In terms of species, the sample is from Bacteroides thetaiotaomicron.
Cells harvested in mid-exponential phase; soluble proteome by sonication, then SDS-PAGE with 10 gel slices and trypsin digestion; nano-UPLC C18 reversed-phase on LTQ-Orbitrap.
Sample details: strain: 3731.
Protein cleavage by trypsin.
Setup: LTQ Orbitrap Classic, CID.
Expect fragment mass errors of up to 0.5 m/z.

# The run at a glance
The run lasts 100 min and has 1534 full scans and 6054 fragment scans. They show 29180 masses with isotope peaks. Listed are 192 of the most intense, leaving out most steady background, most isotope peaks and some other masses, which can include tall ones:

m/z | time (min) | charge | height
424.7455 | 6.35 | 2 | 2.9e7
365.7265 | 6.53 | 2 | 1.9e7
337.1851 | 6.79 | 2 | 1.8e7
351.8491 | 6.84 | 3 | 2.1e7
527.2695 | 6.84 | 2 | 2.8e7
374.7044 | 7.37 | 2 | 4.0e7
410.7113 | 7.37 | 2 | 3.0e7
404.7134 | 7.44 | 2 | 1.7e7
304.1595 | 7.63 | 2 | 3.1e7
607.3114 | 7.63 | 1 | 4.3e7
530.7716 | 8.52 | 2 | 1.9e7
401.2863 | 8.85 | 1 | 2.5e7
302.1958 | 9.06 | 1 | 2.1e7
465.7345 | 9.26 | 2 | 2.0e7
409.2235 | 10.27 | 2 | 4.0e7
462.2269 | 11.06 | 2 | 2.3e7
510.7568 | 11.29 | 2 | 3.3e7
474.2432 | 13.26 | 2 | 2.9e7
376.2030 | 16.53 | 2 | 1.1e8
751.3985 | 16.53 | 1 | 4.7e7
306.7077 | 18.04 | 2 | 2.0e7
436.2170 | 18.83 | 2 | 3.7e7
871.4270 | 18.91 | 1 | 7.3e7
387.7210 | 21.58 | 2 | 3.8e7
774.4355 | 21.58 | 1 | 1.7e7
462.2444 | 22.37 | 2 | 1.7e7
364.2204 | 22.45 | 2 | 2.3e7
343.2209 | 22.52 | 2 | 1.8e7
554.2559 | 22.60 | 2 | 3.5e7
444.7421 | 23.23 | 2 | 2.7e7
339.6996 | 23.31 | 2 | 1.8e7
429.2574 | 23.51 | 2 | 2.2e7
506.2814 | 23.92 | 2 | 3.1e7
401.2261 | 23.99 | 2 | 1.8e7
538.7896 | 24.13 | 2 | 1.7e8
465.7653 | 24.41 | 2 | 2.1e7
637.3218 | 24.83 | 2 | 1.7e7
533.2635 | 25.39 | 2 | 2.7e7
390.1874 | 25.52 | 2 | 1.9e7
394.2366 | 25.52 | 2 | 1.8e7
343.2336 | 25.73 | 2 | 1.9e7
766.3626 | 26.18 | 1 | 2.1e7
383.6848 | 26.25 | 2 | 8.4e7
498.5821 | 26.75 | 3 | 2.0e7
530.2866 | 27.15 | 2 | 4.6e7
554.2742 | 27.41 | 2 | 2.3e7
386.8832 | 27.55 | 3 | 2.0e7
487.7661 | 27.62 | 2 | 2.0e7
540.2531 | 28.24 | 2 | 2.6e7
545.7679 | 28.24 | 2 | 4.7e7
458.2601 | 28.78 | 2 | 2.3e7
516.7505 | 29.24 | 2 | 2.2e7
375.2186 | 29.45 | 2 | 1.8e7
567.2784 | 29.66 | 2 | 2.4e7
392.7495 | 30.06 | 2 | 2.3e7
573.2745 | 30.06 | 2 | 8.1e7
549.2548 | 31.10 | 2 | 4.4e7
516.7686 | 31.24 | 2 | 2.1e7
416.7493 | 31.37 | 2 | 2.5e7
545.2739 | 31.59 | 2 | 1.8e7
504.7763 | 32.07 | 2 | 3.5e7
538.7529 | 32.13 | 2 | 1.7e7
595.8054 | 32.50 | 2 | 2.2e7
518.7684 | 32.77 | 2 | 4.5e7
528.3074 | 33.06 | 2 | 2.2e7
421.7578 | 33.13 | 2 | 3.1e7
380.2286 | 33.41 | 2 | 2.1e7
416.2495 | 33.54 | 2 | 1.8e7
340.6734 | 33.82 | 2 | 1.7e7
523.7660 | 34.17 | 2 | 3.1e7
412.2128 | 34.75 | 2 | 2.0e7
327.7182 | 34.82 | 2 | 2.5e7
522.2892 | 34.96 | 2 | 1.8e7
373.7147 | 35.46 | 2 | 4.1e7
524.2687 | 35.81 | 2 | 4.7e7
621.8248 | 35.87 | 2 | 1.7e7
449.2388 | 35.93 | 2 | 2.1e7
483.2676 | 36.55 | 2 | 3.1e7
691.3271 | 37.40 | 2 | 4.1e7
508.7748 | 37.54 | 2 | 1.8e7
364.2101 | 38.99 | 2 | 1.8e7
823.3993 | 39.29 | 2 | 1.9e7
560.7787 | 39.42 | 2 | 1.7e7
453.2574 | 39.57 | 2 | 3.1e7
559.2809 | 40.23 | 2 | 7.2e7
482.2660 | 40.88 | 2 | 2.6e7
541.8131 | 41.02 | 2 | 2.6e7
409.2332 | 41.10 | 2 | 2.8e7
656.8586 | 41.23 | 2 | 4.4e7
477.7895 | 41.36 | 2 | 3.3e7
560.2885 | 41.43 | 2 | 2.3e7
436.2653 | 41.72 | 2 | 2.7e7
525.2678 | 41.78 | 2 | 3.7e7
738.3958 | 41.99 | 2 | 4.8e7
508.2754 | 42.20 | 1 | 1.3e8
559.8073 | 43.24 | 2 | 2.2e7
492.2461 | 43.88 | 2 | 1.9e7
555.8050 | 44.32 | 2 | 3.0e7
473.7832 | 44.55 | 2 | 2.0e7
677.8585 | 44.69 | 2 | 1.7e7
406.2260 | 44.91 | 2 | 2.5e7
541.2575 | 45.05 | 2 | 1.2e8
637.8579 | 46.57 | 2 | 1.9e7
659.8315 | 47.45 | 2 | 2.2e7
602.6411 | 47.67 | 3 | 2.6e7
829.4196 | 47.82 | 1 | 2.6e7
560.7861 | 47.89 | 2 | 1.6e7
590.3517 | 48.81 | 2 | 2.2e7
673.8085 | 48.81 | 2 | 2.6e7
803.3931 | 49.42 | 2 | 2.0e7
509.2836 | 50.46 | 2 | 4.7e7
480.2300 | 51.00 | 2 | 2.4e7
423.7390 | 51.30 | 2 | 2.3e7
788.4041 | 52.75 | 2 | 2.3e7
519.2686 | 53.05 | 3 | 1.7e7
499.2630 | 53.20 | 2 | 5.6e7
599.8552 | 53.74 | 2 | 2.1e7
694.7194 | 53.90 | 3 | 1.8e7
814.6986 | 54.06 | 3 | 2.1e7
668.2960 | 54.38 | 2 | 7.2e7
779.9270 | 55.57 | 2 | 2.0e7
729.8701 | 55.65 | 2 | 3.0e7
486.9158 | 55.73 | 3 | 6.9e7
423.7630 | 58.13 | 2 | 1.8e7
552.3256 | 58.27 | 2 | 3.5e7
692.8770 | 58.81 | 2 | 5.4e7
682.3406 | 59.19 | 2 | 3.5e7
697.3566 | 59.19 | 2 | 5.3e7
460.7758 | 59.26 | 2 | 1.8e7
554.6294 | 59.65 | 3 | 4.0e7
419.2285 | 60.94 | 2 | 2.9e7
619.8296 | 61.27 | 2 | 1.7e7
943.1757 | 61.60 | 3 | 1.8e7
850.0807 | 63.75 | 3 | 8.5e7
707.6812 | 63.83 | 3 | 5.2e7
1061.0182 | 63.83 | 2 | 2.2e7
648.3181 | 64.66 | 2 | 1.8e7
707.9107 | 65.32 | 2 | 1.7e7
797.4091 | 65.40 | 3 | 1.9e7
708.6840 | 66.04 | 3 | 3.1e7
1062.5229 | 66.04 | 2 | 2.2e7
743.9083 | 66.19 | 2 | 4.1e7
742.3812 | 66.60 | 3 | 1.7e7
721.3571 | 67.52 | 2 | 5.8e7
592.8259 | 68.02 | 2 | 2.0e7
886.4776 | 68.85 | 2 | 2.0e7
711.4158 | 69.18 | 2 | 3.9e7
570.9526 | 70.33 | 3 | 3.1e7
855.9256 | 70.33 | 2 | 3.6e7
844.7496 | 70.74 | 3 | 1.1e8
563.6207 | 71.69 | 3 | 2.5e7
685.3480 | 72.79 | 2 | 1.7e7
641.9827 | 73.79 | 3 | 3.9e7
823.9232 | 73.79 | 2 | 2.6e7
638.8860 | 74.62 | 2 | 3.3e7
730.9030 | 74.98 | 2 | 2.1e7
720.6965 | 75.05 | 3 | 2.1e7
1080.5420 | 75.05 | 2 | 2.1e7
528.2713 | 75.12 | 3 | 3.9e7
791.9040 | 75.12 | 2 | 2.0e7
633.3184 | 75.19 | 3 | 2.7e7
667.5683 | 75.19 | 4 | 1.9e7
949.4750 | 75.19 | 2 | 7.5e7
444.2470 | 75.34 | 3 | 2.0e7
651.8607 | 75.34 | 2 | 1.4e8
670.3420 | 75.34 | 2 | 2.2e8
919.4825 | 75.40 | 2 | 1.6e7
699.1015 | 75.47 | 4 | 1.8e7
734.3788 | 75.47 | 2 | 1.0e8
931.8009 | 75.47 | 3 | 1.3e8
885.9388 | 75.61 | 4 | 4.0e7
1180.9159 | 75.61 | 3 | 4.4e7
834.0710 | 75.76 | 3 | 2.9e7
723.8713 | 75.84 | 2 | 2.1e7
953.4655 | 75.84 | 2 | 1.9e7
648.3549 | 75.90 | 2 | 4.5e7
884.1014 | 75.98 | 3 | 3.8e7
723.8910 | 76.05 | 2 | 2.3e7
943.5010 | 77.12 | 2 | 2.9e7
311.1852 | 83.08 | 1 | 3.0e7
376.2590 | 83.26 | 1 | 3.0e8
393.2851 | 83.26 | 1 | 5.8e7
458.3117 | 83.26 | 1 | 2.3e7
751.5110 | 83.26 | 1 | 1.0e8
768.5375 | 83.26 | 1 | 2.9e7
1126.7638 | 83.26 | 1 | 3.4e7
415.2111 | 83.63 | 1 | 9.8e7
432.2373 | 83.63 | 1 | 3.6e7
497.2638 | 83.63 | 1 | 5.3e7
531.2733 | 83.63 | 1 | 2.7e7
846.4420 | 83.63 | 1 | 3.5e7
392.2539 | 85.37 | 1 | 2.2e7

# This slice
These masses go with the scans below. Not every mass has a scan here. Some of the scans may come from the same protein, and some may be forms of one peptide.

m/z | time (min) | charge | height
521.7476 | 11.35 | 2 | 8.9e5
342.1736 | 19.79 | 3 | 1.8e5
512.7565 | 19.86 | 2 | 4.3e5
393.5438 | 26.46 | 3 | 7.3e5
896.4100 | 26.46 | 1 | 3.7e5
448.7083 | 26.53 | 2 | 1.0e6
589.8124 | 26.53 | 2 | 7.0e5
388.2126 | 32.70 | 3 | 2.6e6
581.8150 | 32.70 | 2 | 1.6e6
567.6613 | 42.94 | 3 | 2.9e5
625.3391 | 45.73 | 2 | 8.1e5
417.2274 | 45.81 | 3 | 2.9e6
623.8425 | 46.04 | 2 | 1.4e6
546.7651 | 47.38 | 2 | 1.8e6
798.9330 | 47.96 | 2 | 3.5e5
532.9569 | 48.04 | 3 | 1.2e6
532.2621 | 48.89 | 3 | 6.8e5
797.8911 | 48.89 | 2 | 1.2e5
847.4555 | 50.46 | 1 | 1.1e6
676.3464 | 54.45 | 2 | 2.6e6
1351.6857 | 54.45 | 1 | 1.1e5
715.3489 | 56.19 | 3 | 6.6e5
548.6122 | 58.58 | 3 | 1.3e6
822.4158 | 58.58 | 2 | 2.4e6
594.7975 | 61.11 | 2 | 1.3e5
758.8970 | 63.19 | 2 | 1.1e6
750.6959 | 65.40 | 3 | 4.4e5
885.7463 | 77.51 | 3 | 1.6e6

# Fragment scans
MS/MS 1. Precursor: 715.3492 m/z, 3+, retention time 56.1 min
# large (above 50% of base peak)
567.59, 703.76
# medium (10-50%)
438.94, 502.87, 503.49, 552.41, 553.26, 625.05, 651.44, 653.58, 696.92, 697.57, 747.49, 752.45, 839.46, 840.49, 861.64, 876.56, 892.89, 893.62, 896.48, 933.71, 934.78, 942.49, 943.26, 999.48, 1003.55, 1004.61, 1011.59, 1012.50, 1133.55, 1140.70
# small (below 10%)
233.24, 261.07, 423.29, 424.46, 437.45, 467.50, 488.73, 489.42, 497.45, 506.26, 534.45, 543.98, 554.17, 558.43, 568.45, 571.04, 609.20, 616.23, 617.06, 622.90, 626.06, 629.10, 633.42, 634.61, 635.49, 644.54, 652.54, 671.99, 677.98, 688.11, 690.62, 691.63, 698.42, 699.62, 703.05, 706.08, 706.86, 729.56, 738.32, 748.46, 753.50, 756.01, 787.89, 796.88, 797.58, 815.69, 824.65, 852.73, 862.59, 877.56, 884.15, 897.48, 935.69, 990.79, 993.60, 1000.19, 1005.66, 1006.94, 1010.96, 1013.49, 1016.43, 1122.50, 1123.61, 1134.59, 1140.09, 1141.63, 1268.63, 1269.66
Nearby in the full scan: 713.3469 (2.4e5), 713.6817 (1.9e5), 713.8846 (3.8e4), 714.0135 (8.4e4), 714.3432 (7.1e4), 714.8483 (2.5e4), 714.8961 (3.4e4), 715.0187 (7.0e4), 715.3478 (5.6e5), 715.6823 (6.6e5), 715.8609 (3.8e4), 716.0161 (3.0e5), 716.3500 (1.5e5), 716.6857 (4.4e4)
Candidate: LFVHHIEGAEN(deam)GSTVEFEK - 0.98
From: Large ribosomal subunit protein bL21 (rplU, Q89ZR2)
Peaks accounted for: 233.24 a2, 423.29 y3, 438.94 b7^2, 502.87 b9^2, 552.41 y4, 567.59 b10^2, 625.05 b11^2, 633.42 y5-18, 651.44 y5, 652.54 y5 iso1, 653.58 b12^2, 688.11 b13-18^2, 696.92 b13^2, 699.62 y13^2, 747.49 b6 or b14^2, 752.45 y6, 753.50 y6 iso1, 756.01 y14^2, 824.65 y15^2, 839.46 y7, 861.64 b16^2, 876.56 b7, 877.56 b7 iso1, 892.89 y16^2, 896.48 y8, 897.48 y8 iso1, 933.71 b8 or y17-18^2, 942.49 y17^2, 999.48 b18^2, 1004.61 b9, 1005.66 b9 iso1, 1011.59 y9, 1012.50 y9 iso1, 1133.55 b10, 1134.59 b10 iso1, 1140.70 y10, 1141.63 y10 iso1, 1268.63 y12, 1269.66 y12 iso1

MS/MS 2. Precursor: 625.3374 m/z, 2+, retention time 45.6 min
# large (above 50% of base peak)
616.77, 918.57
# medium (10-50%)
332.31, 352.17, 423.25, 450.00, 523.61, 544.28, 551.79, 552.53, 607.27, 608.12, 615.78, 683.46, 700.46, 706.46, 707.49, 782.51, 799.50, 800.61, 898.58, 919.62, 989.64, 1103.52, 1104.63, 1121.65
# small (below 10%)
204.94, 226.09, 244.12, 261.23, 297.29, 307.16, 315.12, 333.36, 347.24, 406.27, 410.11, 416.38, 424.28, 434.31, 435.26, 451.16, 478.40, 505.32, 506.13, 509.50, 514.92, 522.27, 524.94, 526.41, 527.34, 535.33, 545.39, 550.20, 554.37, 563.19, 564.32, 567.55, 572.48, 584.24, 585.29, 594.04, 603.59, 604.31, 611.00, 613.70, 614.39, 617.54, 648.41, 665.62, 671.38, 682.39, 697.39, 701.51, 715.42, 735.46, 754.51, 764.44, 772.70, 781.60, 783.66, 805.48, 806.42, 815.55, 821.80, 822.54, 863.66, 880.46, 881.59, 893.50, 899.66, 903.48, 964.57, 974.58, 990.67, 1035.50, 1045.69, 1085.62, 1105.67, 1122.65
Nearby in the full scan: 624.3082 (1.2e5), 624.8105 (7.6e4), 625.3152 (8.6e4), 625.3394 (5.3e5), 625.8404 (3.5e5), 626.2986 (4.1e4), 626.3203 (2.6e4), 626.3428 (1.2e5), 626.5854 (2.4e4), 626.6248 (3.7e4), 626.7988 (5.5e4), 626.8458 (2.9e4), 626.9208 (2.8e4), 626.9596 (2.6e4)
Candidate: FGFVVRPDANK - 0.99
From: Large ribosomal subunit protein uL23 (rplW, A0A0P0EPQ5)
Peaks accounted for: 261.23 y2, 332.31 y3, 352.17 b3, 423.25 a4, 450.00 y8^2, 523.61 y9^2, 526.41 y5-18, 544.28 y5, 545.39 y5 iso1, 551.79 y10^2, 616.77 p-18^2, 682.39 y6-18, 683.46 y6-17, 700.46 y6, 701.51 y6 iso1, 706.46 b6, 707.49 b6 iso1, 782.51 y7-17, 783.66 y7-17 iso1, 799.50 y7, 800.61 y7 iso1, 881.59 y8-17, 898.58 y8, 899.66 y8 iso1, 918.57 b8, 919.62 b8 iso1, 989.64 b9, 990.67 b9 iso1, 1045.69 y9, 1103.52 b10, 1104.63 b10 iso1

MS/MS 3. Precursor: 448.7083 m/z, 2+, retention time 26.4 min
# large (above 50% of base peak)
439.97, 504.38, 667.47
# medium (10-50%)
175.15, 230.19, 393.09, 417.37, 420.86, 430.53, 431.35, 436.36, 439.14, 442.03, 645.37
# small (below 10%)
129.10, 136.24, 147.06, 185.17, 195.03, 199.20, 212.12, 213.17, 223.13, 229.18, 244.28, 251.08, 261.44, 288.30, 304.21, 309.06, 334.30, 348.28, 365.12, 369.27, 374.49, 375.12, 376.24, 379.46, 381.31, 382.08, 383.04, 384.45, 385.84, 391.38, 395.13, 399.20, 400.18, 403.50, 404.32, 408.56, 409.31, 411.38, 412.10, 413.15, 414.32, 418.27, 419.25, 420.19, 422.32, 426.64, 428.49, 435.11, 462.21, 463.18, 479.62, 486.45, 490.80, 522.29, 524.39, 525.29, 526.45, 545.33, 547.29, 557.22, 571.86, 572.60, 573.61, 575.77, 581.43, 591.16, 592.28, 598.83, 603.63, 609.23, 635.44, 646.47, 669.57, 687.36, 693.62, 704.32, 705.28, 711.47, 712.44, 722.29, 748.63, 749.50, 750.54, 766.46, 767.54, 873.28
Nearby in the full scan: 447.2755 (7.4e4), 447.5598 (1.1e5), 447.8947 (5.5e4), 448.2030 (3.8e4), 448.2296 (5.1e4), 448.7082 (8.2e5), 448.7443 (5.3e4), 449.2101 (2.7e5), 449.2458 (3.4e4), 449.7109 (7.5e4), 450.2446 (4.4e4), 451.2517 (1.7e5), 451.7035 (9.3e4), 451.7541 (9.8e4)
Candidate: DNYSELR - 0.99
From: thioredoxin-dependent peroxiredoxin (bcp, A0A0N7IAH4)
Peaks accounted for: 175.15 y1, 212.12 b2-18, 230.19 b2, 288.30 y2, 393.09 b3, 417.37 y3, 418.27 y3 iso1, 439.97 p-18^2, 463.18 b4-17, 486.45 y4-18, 504.38 y4, 609.23 b5, 667.47 y5

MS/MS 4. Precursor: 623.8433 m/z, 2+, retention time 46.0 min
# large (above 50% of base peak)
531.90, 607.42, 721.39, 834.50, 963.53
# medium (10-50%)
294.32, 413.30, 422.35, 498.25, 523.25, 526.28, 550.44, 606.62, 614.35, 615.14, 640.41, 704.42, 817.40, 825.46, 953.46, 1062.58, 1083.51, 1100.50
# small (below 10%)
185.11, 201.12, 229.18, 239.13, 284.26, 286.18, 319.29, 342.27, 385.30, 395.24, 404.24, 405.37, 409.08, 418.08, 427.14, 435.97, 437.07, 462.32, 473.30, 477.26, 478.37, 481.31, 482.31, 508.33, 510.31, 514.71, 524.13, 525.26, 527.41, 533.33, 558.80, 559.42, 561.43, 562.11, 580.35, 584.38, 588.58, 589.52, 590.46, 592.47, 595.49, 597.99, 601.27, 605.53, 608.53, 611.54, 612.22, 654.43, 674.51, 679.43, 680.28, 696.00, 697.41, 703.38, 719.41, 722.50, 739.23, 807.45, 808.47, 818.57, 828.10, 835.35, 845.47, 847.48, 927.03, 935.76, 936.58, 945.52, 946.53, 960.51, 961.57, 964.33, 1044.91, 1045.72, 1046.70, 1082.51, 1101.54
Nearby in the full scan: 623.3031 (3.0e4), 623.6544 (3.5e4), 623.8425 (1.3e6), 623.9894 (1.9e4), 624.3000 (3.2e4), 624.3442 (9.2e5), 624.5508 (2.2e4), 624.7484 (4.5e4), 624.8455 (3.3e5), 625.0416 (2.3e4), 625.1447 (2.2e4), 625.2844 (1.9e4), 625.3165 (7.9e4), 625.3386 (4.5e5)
Candidate: AIVEINGQQFK - 0.99
From: Large ribosomal subunit protein bL21 (rplU, Q89ZR2)
Peaks accounted for: 185.11 b2, 284.26 b3, 294.32 y2, 385.30 a4, 395.24 b4-18, 404.24 y3-18, 413.30 b4, 422.35 y3, 482.31 y8^2, 508.33 b5-18, 526.28 b5, 527.41 b5 iso1, 531.90 y9^2, 533.33 y4-17, 550.44 y4, 607.42 y5, 608.53 y5 iso1, 615.14 p-18^2, 640.41 b6, 679.43 b7-18, 697.41 b7, 703.38 y6-18, 704.42 y6-17, 721.39 y6, 722.50 y6 iso1, 808.47 b8-17, 817.40 y7-17, 818.57 y7-17 iso1, 825.46 b8, 834.50 y7, 835.35 y7 iso1, 936.58 b9-17, 945.52 y8-18, 946.53 y8-17, 953.46 b9, 963.53 y8, 964.33 y8 iso1, 1062.58 y9, 1082.51 b10-18, 1083.51 b10-17, 1100.50 b10, 1101.54 b10 iso1

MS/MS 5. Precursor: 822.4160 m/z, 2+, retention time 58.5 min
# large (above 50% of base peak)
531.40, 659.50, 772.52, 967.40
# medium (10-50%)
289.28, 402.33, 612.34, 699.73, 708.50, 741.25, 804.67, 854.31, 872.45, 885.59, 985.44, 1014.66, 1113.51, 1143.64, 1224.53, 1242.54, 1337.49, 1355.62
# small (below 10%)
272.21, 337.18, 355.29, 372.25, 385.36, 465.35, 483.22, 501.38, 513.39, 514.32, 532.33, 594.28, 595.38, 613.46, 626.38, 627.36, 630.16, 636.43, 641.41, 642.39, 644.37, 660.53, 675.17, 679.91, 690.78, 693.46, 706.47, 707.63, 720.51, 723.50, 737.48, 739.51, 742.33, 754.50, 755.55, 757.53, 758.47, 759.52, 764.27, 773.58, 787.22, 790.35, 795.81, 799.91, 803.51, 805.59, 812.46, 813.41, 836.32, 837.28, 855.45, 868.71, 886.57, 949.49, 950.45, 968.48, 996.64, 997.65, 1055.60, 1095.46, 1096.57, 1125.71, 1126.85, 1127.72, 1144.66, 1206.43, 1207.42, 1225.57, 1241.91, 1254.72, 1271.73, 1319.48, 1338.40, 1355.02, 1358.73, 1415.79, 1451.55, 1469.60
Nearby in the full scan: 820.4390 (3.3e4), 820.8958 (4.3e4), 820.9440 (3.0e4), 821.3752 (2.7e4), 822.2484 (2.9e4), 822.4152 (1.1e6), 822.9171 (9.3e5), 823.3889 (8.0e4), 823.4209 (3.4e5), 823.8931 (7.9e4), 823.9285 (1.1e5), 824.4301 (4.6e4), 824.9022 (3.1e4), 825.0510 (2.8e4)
Candidate: EVGSQEELLQELNR - 0.99
From: Arginine repressor (argR, Q8A1A4)
Peaks accounted for: 272.21 y2-17, 289.28 y2, 385.36 y3-17, 402.33 y3, 483.22 b5-18, 501.38 b5, 513.39 y4-18, 531.40 y4, 532.33 y4 iso1, 612.34 b6-18, 636.43 y10^2, 641.41 y5-18, 642.39 y5-17, 659.50 y5, 660.53 y5 iso1, 679.91 y11^2, 708.50 y12^2, 741.25 b7-18, 754.50 y6-18, 755.55 y6-17, 759.52 b7, 772.52 y6, 773.58 y6 iso1, 813.41 p-18^2, 854.31 b8-18, 872.45 b8, 885.59 y7, 886.57 y7 iso1, 967.40 b9-18, 985.44 b9, 997.65 y8-17, 1014.66 y8, 1095.46 b10-18, 1113.51 b10, 1125.71 y9-18, 1143.64 y9, 1144.66 y9 iso1, 1224.53 b11-18, 1242.54 b11, 1271.73 y10, 1355.62 b12, 1358.73 y11, 1415.79 y12, 1469.60 b13

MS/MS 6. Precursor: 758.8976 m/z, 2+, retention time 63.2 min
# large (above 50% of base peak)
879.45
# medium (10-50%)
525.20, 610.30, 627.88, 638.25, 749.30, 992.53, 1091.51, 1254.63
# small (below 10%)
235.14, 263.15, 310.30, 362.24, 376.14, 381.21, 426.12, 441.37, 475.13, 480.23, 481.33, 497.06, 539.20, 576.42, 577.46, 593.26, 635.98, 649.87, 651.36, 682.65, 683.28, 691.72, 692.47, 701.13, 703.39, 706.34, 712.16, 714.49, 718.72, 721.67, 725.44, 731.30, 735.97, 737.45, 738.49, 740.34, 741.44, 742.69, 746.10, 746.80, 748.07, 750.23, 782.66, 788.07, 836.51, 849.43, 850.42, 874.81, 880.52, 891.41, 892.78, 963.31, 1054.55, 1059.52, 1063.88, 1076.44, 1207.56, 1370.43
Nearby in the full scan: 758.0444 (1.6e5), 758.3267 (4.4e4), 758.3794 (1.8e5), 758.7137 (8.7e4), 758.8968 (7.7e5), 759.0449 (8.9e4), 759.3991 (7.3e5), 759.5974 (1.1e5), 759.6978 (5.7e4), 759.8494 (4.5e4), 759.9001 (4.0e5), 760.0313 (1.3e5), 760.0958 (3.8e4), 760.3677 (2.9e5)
Candidate: YVYVLPNNIMYK - 0.99
From: Arginine repressor (argR, Q8A1A4)
Peaks accounted for: 235.14 a2, 263.15 b2, 426.12 b3, 525.20 b4, 610.30 a5, 627.88 y10^2, 638.25 b5, 849.43 b7, 879.45 y7, 880.52 y7 iso1, 992.53 y8, 1076.44 b9, 1091.51 y9, 1207.56 b10, 1254.63 y10

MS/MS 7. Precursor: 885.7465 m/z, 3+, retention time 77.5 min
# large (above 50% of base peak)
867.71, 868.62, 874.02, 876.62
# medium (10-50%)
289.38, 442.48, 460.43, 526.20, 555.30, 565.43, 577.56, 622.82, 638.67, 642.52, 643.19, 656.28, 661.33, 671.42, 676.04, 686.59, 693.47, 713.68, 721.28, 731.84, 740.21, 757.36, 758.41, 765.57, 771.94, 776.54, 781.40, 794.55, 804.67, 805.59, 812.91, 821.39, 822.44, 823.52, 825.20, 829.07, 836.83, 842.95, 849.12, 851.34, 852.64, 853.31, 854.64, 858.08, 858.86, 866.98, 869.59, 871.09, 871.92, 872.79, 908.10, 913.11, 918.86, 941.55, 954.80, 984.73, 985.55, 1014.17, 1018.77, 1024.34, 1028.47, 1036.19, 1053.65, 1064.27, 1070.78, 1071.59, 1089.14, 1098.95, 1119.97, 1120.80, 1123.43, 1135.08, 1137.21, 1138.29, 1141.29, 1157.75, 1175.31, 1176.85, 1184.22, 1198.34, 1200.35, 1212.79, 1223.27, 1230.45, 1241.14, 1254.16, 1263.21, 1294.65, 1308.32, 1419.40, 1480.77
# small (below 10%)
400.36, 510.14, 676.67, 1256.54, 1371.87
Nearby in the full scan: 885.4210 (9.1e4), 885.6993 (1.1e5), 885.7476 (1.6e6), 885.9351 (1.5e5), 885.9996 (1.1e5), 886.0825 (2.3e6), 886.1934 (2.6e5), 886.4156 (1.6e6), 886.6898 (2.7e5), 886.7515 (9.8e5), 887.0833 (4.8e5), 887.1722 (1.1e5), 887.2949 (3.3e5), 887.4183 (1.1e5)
Candidate: FISTEEADMILTEFFSTQFEGGR - 0.90
From: Ribose 5-phosphate isomerase B (rpiB, A0AA46UEF5)
Peaks accounted for: 1024.34 b9, 1028.47 y9, 1175.31 y10 or b20-18^2, 1184.22 b20^2, 1212.79 b21^2, 1241.14 b22^2, 1480.77 b13

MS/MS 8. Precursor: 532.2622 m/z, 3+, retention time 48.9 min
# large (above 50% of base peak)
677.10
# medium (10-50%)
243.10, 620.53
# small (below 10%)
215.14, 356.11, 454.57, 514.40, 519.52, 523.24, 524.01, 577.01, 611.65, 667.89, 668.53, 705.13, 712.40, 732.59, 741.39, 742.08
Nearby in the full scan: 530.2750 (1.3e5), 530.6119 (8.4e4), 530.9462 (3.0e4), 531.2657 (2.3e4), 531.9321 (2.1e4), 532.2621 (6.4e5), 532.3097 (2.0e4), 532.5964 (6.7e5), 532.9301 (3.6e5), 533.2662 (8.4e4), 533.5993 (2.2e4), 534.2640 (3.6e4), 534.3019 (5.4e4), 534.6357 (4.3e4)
Candidate: AGGGVTAYAGLMFSHR - 0.85; alternatively another sequence or form - 0.15
From: Uncharacterized protein (KQP59_12170, A0AA46UI25)
Peaks accounted for: 215.14 a4, 243.10 b4, 577.01 y10^2, 667.89 y12-18^2

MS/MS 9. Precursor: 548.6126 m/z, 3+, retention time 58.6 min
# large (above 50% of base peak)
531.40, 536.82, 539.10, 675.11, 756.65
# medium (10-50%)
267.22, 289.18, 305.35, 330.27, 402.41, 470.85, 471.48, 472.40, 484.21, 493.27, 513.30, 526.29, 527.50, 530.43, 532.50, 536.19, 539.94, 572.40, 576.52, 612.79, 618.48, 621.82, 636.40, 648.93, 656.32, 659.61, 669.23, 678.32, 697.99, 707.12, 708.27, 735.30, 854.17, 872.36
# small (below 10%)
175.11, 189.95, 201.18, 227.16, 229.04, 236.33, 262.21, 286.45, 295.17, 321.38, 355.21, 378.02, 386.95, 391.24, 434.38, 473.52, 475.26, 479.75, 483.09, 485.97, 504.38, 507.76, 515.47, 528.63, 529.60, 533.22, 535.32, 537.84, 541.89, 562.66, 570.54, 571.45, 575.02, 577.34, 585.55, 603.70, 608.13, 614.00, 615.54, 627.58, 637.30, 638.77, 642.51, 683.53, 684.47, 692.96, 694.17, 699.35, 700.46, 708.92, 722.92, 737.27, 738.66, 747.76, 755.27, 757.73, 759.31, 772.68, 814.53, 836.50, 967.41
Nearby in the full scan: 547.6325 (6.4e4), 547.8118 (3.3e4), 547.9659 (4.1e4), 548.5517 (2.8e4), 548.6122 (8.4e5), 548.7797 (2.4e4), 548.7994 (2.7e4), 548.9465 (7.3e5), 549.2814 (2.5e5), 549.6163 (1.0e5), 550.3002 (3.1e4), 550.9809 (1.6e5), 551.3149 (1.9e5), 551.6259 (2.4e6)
The same neutral mass as scan 5, at another charge and at about the same time. Shared peaks include that scan's b7, b8, y2, y3, y4, y5 and y10^2.
Candidate: EVGSQEELLQELNR - 0.99
From: Arginine repressor (argR, Q8A1A4)
Peaks accounted for: 175.11 y1, 201.18 a2, 289.18 y2, 330.27 y5^2, 355.21 b4-18, 402.41 y3, 484.21 b5-17 or b9-18^2, 493.27 b9^2, 513.30 y4-18, 531.40 y4, 532.50 y4 iso1, 572.40 y9^2, 621.82 b11^2, 636.40 y10^2, 642.51 y5-17, 659.61 y5, 678.32 b12^2, 759.31 b7, 872.36 b8

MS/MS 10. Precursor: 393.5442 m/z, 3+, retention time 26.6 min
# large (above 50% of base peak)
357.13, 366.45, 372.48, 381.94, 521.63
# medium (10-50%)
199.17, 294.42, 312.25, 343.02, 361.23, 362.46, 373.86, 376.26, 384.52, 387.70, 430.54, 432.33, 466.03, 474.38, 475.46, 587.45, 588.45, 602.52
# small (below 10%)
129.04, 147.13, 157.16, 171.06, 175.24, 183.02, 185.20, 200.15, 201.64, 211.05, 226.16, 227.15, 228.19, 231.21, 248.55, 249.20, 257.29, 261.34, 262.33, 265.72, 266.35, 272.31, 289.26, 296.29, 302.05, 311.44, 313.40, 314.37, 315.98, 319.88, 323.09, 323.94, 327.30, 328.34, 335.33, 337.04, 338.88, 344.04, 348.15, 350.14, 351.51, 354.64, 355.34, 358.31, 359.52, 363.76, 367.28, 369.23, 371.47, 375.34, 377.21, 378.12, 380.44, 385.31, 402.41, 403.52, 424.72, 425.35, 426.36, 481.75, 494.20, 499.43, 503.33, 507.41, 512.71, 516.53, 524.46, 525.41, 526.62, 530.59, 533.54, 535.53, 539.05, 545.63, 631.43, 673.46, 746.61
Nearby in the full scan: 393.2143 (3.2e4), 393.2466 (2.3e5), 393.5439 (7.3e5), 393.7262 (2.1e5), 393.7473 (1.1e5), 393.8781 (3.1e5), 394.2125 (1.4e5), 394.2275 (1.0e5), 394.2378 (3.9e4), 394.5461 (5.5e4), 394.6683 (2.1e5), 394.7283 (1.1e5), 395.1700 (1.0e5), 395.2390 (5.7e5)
Candidate: M(ox)TAITDKLNR - 0.90
From: Large ribosomal subunit protein uL23 (rplW, A0A0P0EPQ5)
Peaks accounted for: 175.24 y1, 249.20 b2, 289.26 y2, 373.86 y6^2, 387.70 p-18^3, 430.54 y7^2, 466.03 y8^2, 516.53 y9^2

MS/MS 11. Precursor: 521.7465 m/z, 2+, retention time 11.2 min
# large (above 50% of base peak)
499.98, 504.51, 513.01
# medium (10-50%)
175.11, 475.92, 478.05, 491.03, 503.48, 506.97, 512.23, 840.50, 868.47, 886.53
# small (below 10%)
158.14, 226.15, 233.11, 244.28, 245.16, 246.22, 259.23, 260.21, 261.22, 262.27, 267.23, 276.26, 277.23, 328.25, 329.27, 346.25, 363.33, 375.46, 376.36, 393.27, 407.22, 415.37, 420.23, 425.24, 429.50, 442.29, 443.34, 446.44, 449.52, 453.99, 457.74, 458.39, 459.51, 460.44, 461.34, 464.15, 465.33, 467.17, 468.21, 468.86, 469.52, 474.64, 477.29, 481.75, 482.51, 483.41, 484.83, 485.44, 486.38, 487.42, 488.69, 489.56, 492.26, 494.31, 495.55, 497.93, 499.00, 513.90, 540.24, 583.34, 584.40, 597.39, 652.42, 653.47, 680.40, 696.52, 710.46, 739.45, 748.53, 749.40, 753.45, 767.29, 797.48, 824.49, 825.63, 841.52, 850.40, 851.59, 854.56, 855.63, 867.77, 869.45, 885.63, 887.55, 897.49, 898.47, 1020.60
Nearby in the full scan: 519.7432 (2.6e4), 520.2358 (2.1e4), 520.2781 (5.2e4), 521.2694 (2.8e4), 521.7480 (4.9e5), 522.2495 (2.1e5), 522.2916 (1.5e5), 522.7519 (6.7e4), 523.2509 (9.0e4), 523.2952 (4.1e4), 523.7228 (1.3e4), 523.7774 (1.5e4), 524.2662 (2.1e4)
Candidate: no peptide assigned

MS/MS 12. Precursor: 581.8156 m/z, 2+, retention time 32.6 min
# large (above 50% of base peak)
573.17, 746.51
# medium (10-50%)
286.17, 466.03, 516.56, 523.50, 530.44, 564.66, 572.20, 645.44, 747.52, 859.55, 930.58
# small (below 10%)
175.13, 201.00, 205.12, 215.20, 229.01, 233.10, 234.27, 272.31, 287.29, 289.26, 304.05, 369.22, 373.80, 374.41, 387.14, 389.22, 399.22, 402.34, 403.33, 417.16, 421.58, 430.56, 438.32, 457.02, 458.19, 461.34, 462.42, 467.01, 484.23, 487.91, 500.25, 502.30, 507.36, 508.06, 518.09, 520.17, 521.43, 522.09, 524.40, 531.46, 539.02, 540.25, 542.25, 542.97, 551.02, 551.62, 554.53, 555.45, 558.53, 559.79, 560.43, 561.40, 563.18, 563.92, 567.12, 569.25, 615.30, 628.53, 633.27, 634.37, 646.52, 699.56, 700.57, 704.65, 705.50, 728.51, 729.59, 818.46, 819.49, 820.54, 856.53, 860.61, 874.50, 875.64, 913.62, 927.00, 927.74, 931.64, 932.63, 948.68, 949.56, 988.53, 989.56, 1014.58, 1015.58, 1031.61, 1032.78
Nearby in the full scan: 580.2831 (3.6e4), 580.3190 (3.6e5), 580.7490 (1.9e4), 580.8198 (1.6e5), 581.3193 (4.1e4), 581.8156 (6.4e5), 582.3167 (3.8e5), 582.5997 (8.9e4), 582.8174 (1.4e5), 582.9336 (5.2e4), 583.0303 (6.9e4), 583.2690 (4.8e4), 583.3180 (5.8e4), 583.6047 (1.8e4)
Relative to scan 10, the neutral mass is about 15.99 Da lighter. The peaks in common include that scan's y2, y6^2, y7^2, y8^2 and y9^2. Moved by the same mass: scan 10's b2 to 233.10.
Candidate: MTAITDKLNR - 0.99
From: Large ribosomal subunit protein uL23 (rplW, A0A0P0EPQ5)
Peaks accounted for: 215.20 b2-18, 233.10 b2, 286.17 b3-18, 289.26 y2, 304.05 b3, 373.80 y6^2, 389.22 a4, 402.34 y3, 403.33 y3 iso1, 417.16 b4, 430.56 y7^2, 466.03 y8^2, 500.25 b5-18, 516.56 y9^2, 530.44 y4, 531.46 y4 iso1, 573.17 p-18^2, 615.30 b6-18, 633.27 b6, 634.37 b6 iso1, 645.44 y5, 646.52 y5 iso1, 746.51 y6, 747.52 y6 iso1, 859.55 y7, 860.61 y7 iso1, 874.50 b8, 875.64 b8 iso1, 930.58 y8, 931.64 y8 iso1, 988.53 b9, 989.56 b9 iso1, 1031.61 y9, 1032.78 y9 iso1

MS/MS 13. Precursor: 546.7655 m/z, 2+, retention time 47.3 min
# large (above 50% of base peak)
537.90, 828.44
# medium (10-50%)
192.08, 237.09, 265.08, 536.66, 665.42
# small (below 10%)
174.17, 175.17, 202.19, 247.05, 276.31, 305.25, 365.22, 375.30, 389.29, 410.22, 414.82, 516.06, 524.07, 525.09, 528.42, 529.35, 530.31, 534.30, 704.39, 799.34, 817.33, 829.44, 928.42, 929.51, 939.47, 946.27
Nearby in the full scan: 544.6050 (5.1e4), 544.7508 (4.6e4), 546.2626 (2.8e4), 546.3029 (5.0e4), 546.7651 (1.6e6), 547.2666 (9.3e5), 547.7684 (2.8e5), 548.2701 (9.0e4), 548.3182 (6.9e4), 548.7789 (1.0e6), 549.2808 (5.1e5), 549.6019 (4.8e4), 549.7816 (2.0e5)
Candidate: YTYEFIEK - 0.99
From: Flavin reductase family protein (KQP59_22565, A0AA46UA24)
Peaks accounted for: 237.09 a2, 265.08 b2, 389.29 y3, 410.22 b3-18, 414.82 y6^2, 536.66 y4, 537.90 p-18^2, 665.42 y5, 704.39 b5, 828.44 y6, 829.44 y6 iso1, 928.42 b7-18, 929.51 y7, 946.27 b7

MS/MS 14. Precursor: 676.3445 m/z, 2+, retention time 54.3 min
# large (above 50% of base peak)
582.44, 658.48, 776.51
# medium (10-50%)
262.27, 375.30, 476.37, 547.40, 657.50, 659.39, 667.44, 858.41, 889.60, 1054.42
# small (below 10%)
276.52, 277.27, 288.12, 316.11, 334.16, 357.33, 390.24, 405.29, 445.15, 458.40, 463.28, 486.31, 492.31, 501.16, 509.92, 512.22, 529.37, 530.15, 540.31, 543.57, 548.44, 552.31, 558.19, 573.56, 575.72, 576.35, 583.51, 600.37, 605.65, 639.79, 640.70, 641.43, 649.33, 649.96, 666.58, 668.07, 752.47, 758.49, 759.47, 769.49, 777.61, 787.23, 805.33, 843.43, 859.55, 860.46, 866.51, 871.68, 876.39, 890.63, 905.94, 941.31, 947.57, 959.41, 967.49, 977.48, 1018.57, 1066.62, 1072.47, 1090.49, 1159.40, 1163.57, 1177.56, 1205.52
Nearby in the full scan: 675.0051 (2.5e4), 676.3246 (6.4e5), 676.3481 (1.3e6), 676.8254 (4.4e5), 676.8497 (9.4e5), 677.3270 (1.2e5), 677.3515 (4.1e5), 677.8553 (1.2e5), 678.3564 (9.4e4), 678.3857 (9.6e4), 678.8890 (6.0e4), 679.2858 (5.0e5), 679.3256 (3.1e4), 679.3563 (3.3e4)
Candidate: EGFELTQATLSR - 0.99
From: Arginine repressor (argR, Q8A1A4)
Peaks accounted for: 262.27 y2, 375.30 y3, 445.15 b4-18, 463.28 b4, 476.37 y4, 547.40 y5, 576.35 b5, 657.50 y6-18, 658.48 y6-17, 667.44 p-18^2, 759.47 y7-17, 776.51 y7, 777.61 y7 iso1, 805.33 b7, 858.41 b8-18, 876.39 b8, 889.60 y8, 890.63 y8 iso1, 977.48 b9, 1018.57 y9, 1090.49 b10, 1177.56 b11

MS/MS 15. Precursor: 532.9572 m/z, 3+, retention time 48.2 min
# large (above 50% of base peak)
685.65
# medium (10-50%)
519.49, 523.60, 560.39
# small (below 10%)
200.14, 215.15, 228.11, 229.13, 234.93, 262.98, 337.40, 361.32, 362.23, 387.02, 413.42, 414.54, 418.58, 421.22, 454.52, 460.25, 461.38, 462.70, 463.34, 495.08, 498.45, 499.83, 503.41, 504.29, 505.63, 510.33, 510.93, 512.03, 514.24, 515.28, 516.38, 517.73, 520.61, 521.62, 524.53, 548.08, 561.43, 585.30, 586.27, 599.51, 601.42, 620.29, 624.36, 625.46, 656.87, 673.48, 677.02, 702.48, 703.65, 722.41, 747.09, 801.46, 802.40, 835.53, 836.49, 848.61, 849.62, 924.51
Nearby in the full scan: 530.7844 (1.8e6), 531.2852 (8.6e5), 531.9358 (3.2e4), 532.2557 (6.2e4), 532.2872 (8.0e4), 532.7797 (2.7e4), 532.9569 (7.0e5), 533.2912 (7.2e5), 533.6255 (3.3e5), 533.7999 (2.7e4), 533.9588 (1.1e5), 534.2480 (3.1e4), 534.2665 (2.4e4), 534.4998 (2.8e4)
Candidate: NIGDKAPEVLGINEK - 0.99
From: thioredoxin-dependent peroxiredoxin (bcp, A0A0N7IAH4)
Peaks accounted for: 200.14 a2, 228.11 b2, 337.40 y6^2, 462.70 b9^2, 519.49 b10^2, 560.39 y5, 561.43 y5 iso1, 673.48 y6, 685.65 y13^2, 924.51 b9

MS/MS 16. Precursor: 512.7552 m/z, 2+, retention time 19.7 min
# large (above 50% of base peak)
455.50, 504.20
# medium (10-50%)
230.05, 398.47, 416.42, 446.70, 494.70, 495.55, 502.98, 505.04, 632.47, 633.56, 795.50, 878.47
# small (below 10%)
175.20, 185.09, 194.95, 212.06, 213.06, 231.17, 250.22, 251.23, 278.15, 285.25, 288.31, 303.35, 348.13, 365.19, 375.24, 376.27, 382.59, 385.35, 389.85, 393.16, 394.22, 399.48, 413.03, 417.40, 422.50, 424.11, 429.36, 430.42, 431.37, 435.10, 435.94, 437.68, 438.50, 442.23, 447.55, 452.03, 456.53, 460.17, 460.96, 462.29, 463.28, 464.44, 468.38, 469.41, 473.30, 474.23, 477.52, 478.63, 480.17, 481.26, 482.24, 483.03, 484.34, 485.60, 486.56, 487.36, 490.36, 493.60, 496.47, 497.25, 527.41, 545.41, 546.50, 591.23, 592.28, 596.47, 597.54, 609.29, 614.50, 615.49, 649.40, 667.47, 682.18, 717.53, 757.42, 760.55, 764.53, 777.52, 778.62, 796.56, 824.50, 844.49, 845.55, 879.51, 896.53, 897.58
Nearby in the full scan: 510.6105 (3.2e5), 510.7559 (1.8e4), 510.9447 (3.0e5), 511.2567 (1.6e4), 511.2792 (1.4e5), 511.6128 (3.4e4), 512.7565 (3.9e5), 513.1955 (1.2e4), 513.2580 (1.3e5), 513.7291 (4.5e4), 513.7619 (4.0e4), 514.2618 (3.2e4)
Relative to scan 3, this peptide measures about 128.09 Da heavier. The peaks in common include that scan's b2 and b3. Shifted by that mass: that scan's y1 to 303.35 (y2 here), y2 to 416.42 (y3 here), y3 to 545.41 (y4 here), y4 to 632.47 (y5 here), y5 to 795.50 (y6 here).
Candidate: DNYSELRK - 0.99
From: thioredoxin-dependent peroxiredoxin (bcp, A0A0N7IAH4)
Peaks accounted for: 212.06 b2-18, 230.05 b2, 303.35 y2, 365.19 a3, 393.16 b3, 394.22 b3 iso1, 398.47 y6^2, 416.42 y3, 417.40 y3 iso1, 455.50 y7^2, 462.29 b4-18, 463.28 b4-17, 480.17 b4, 504.20 p-18^2, 527.41 y4-18, 545.41 y4, 546.50 y4 iso1, 591.23 b5-18, 614.50 y5-18, 632.47 y5, 633.56 y5 iso1, 795.50 y6, 796.56 y6 iso1, 878.47 b7, 879.51 b7 iso1

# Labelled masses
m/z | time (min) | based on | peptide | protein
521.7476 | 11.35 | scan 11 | no label | -
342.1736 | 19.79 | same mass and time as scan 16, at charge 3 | DNYSELRK | bcp
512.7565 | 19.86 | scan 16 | DNYSELRK | bcp
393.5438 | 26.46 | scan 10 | M(ox)TAITDKLNR | rplW
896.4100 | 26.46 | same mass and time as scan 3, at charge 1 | DNYSELR | bcp
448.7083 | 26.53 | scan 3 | DNYSELR | bcp
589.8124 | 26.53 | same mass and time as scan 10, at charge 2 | M(ox)TAITDKLNR | rplW
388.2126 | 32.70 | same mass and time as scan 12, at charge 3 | MTAITDKLNR | rplW
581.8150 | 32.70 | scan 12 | MTAITDKLNR | rplW
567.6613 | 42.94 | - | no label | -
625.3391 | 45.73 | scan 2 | FGFVVRPDANK | rplW
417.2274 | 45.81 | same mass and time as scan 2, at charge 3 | FGFVVRPDANK | rplW
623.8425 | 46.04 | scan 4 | AIVEINGQQFK | rplU
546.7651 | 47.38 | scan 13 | YTYEFIEK | Flavin reductase family protein (A0AA46UA24)
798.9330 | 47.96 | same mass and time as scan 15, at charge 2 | NIGDKAPEVLGINEK | bcp
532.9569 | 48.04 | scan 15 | NIGDKAPEVLGINEK | bcp
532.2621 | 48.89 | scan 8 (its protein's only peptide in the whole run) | AGGGVTAYAGLMFSHR | Uncharacterized protein (A0AA46UI25) (rests on one peptide)
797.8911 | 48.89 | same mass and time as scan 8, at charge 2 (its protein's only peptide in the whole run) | AGGGVTAYAGLMFSHR | Uncharacterized protein (A0AA46UI25) (rests on one peptide)
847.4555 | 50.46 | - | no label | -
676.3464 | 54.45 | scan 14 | EGFELTQATLSR | argR
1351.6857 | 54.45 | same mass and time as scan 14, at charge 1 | EGFELTQATLSR | argR
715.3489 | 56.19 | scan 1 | LFVHHIEGAEN(deam)GSTVEFEK | rplU
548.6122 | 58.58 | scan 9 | EVGSQEELLQELNR | argR
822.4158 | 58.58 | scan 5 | EVGSQEELLQELNR | argR
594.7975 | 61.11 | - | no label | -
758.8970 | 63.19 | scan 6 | YVYVLPNNIMYK | argR
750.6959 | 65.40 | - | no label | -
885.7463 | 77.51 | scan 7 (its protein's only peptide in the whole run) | FISTEEADMILTEFFSTQFEGGR | rpiB (rests on one peptide)

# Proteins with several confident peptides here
- Scans 1 and 4: 2 peptides of Large ribosomal subunit protein bL21 (rplU, Q89ZR2). These scans cover residues 3-13 and 20-38 of its 105 residues.
- Scans 2, 10 and 12: 2 peptides of Large ribosomal subunit protein uL23 (rplW, A0A0P0EPQ5). These scans cover residues 13-33 of its 96 residues.
- Scans 3, 15 and 16: 3 peptides of thioredoxin-dependent peroxiredoxin (bcp, A0A0N7IAH4). These scans cover residues 3-17 and 53-60 of its 151 residues.
- Scans 5, 6, 9 and 14: 3 peptides of Arginine repressor (argR, Q8A1A4). These scans cover residues 19-44 and 61-72 of its 157 residues.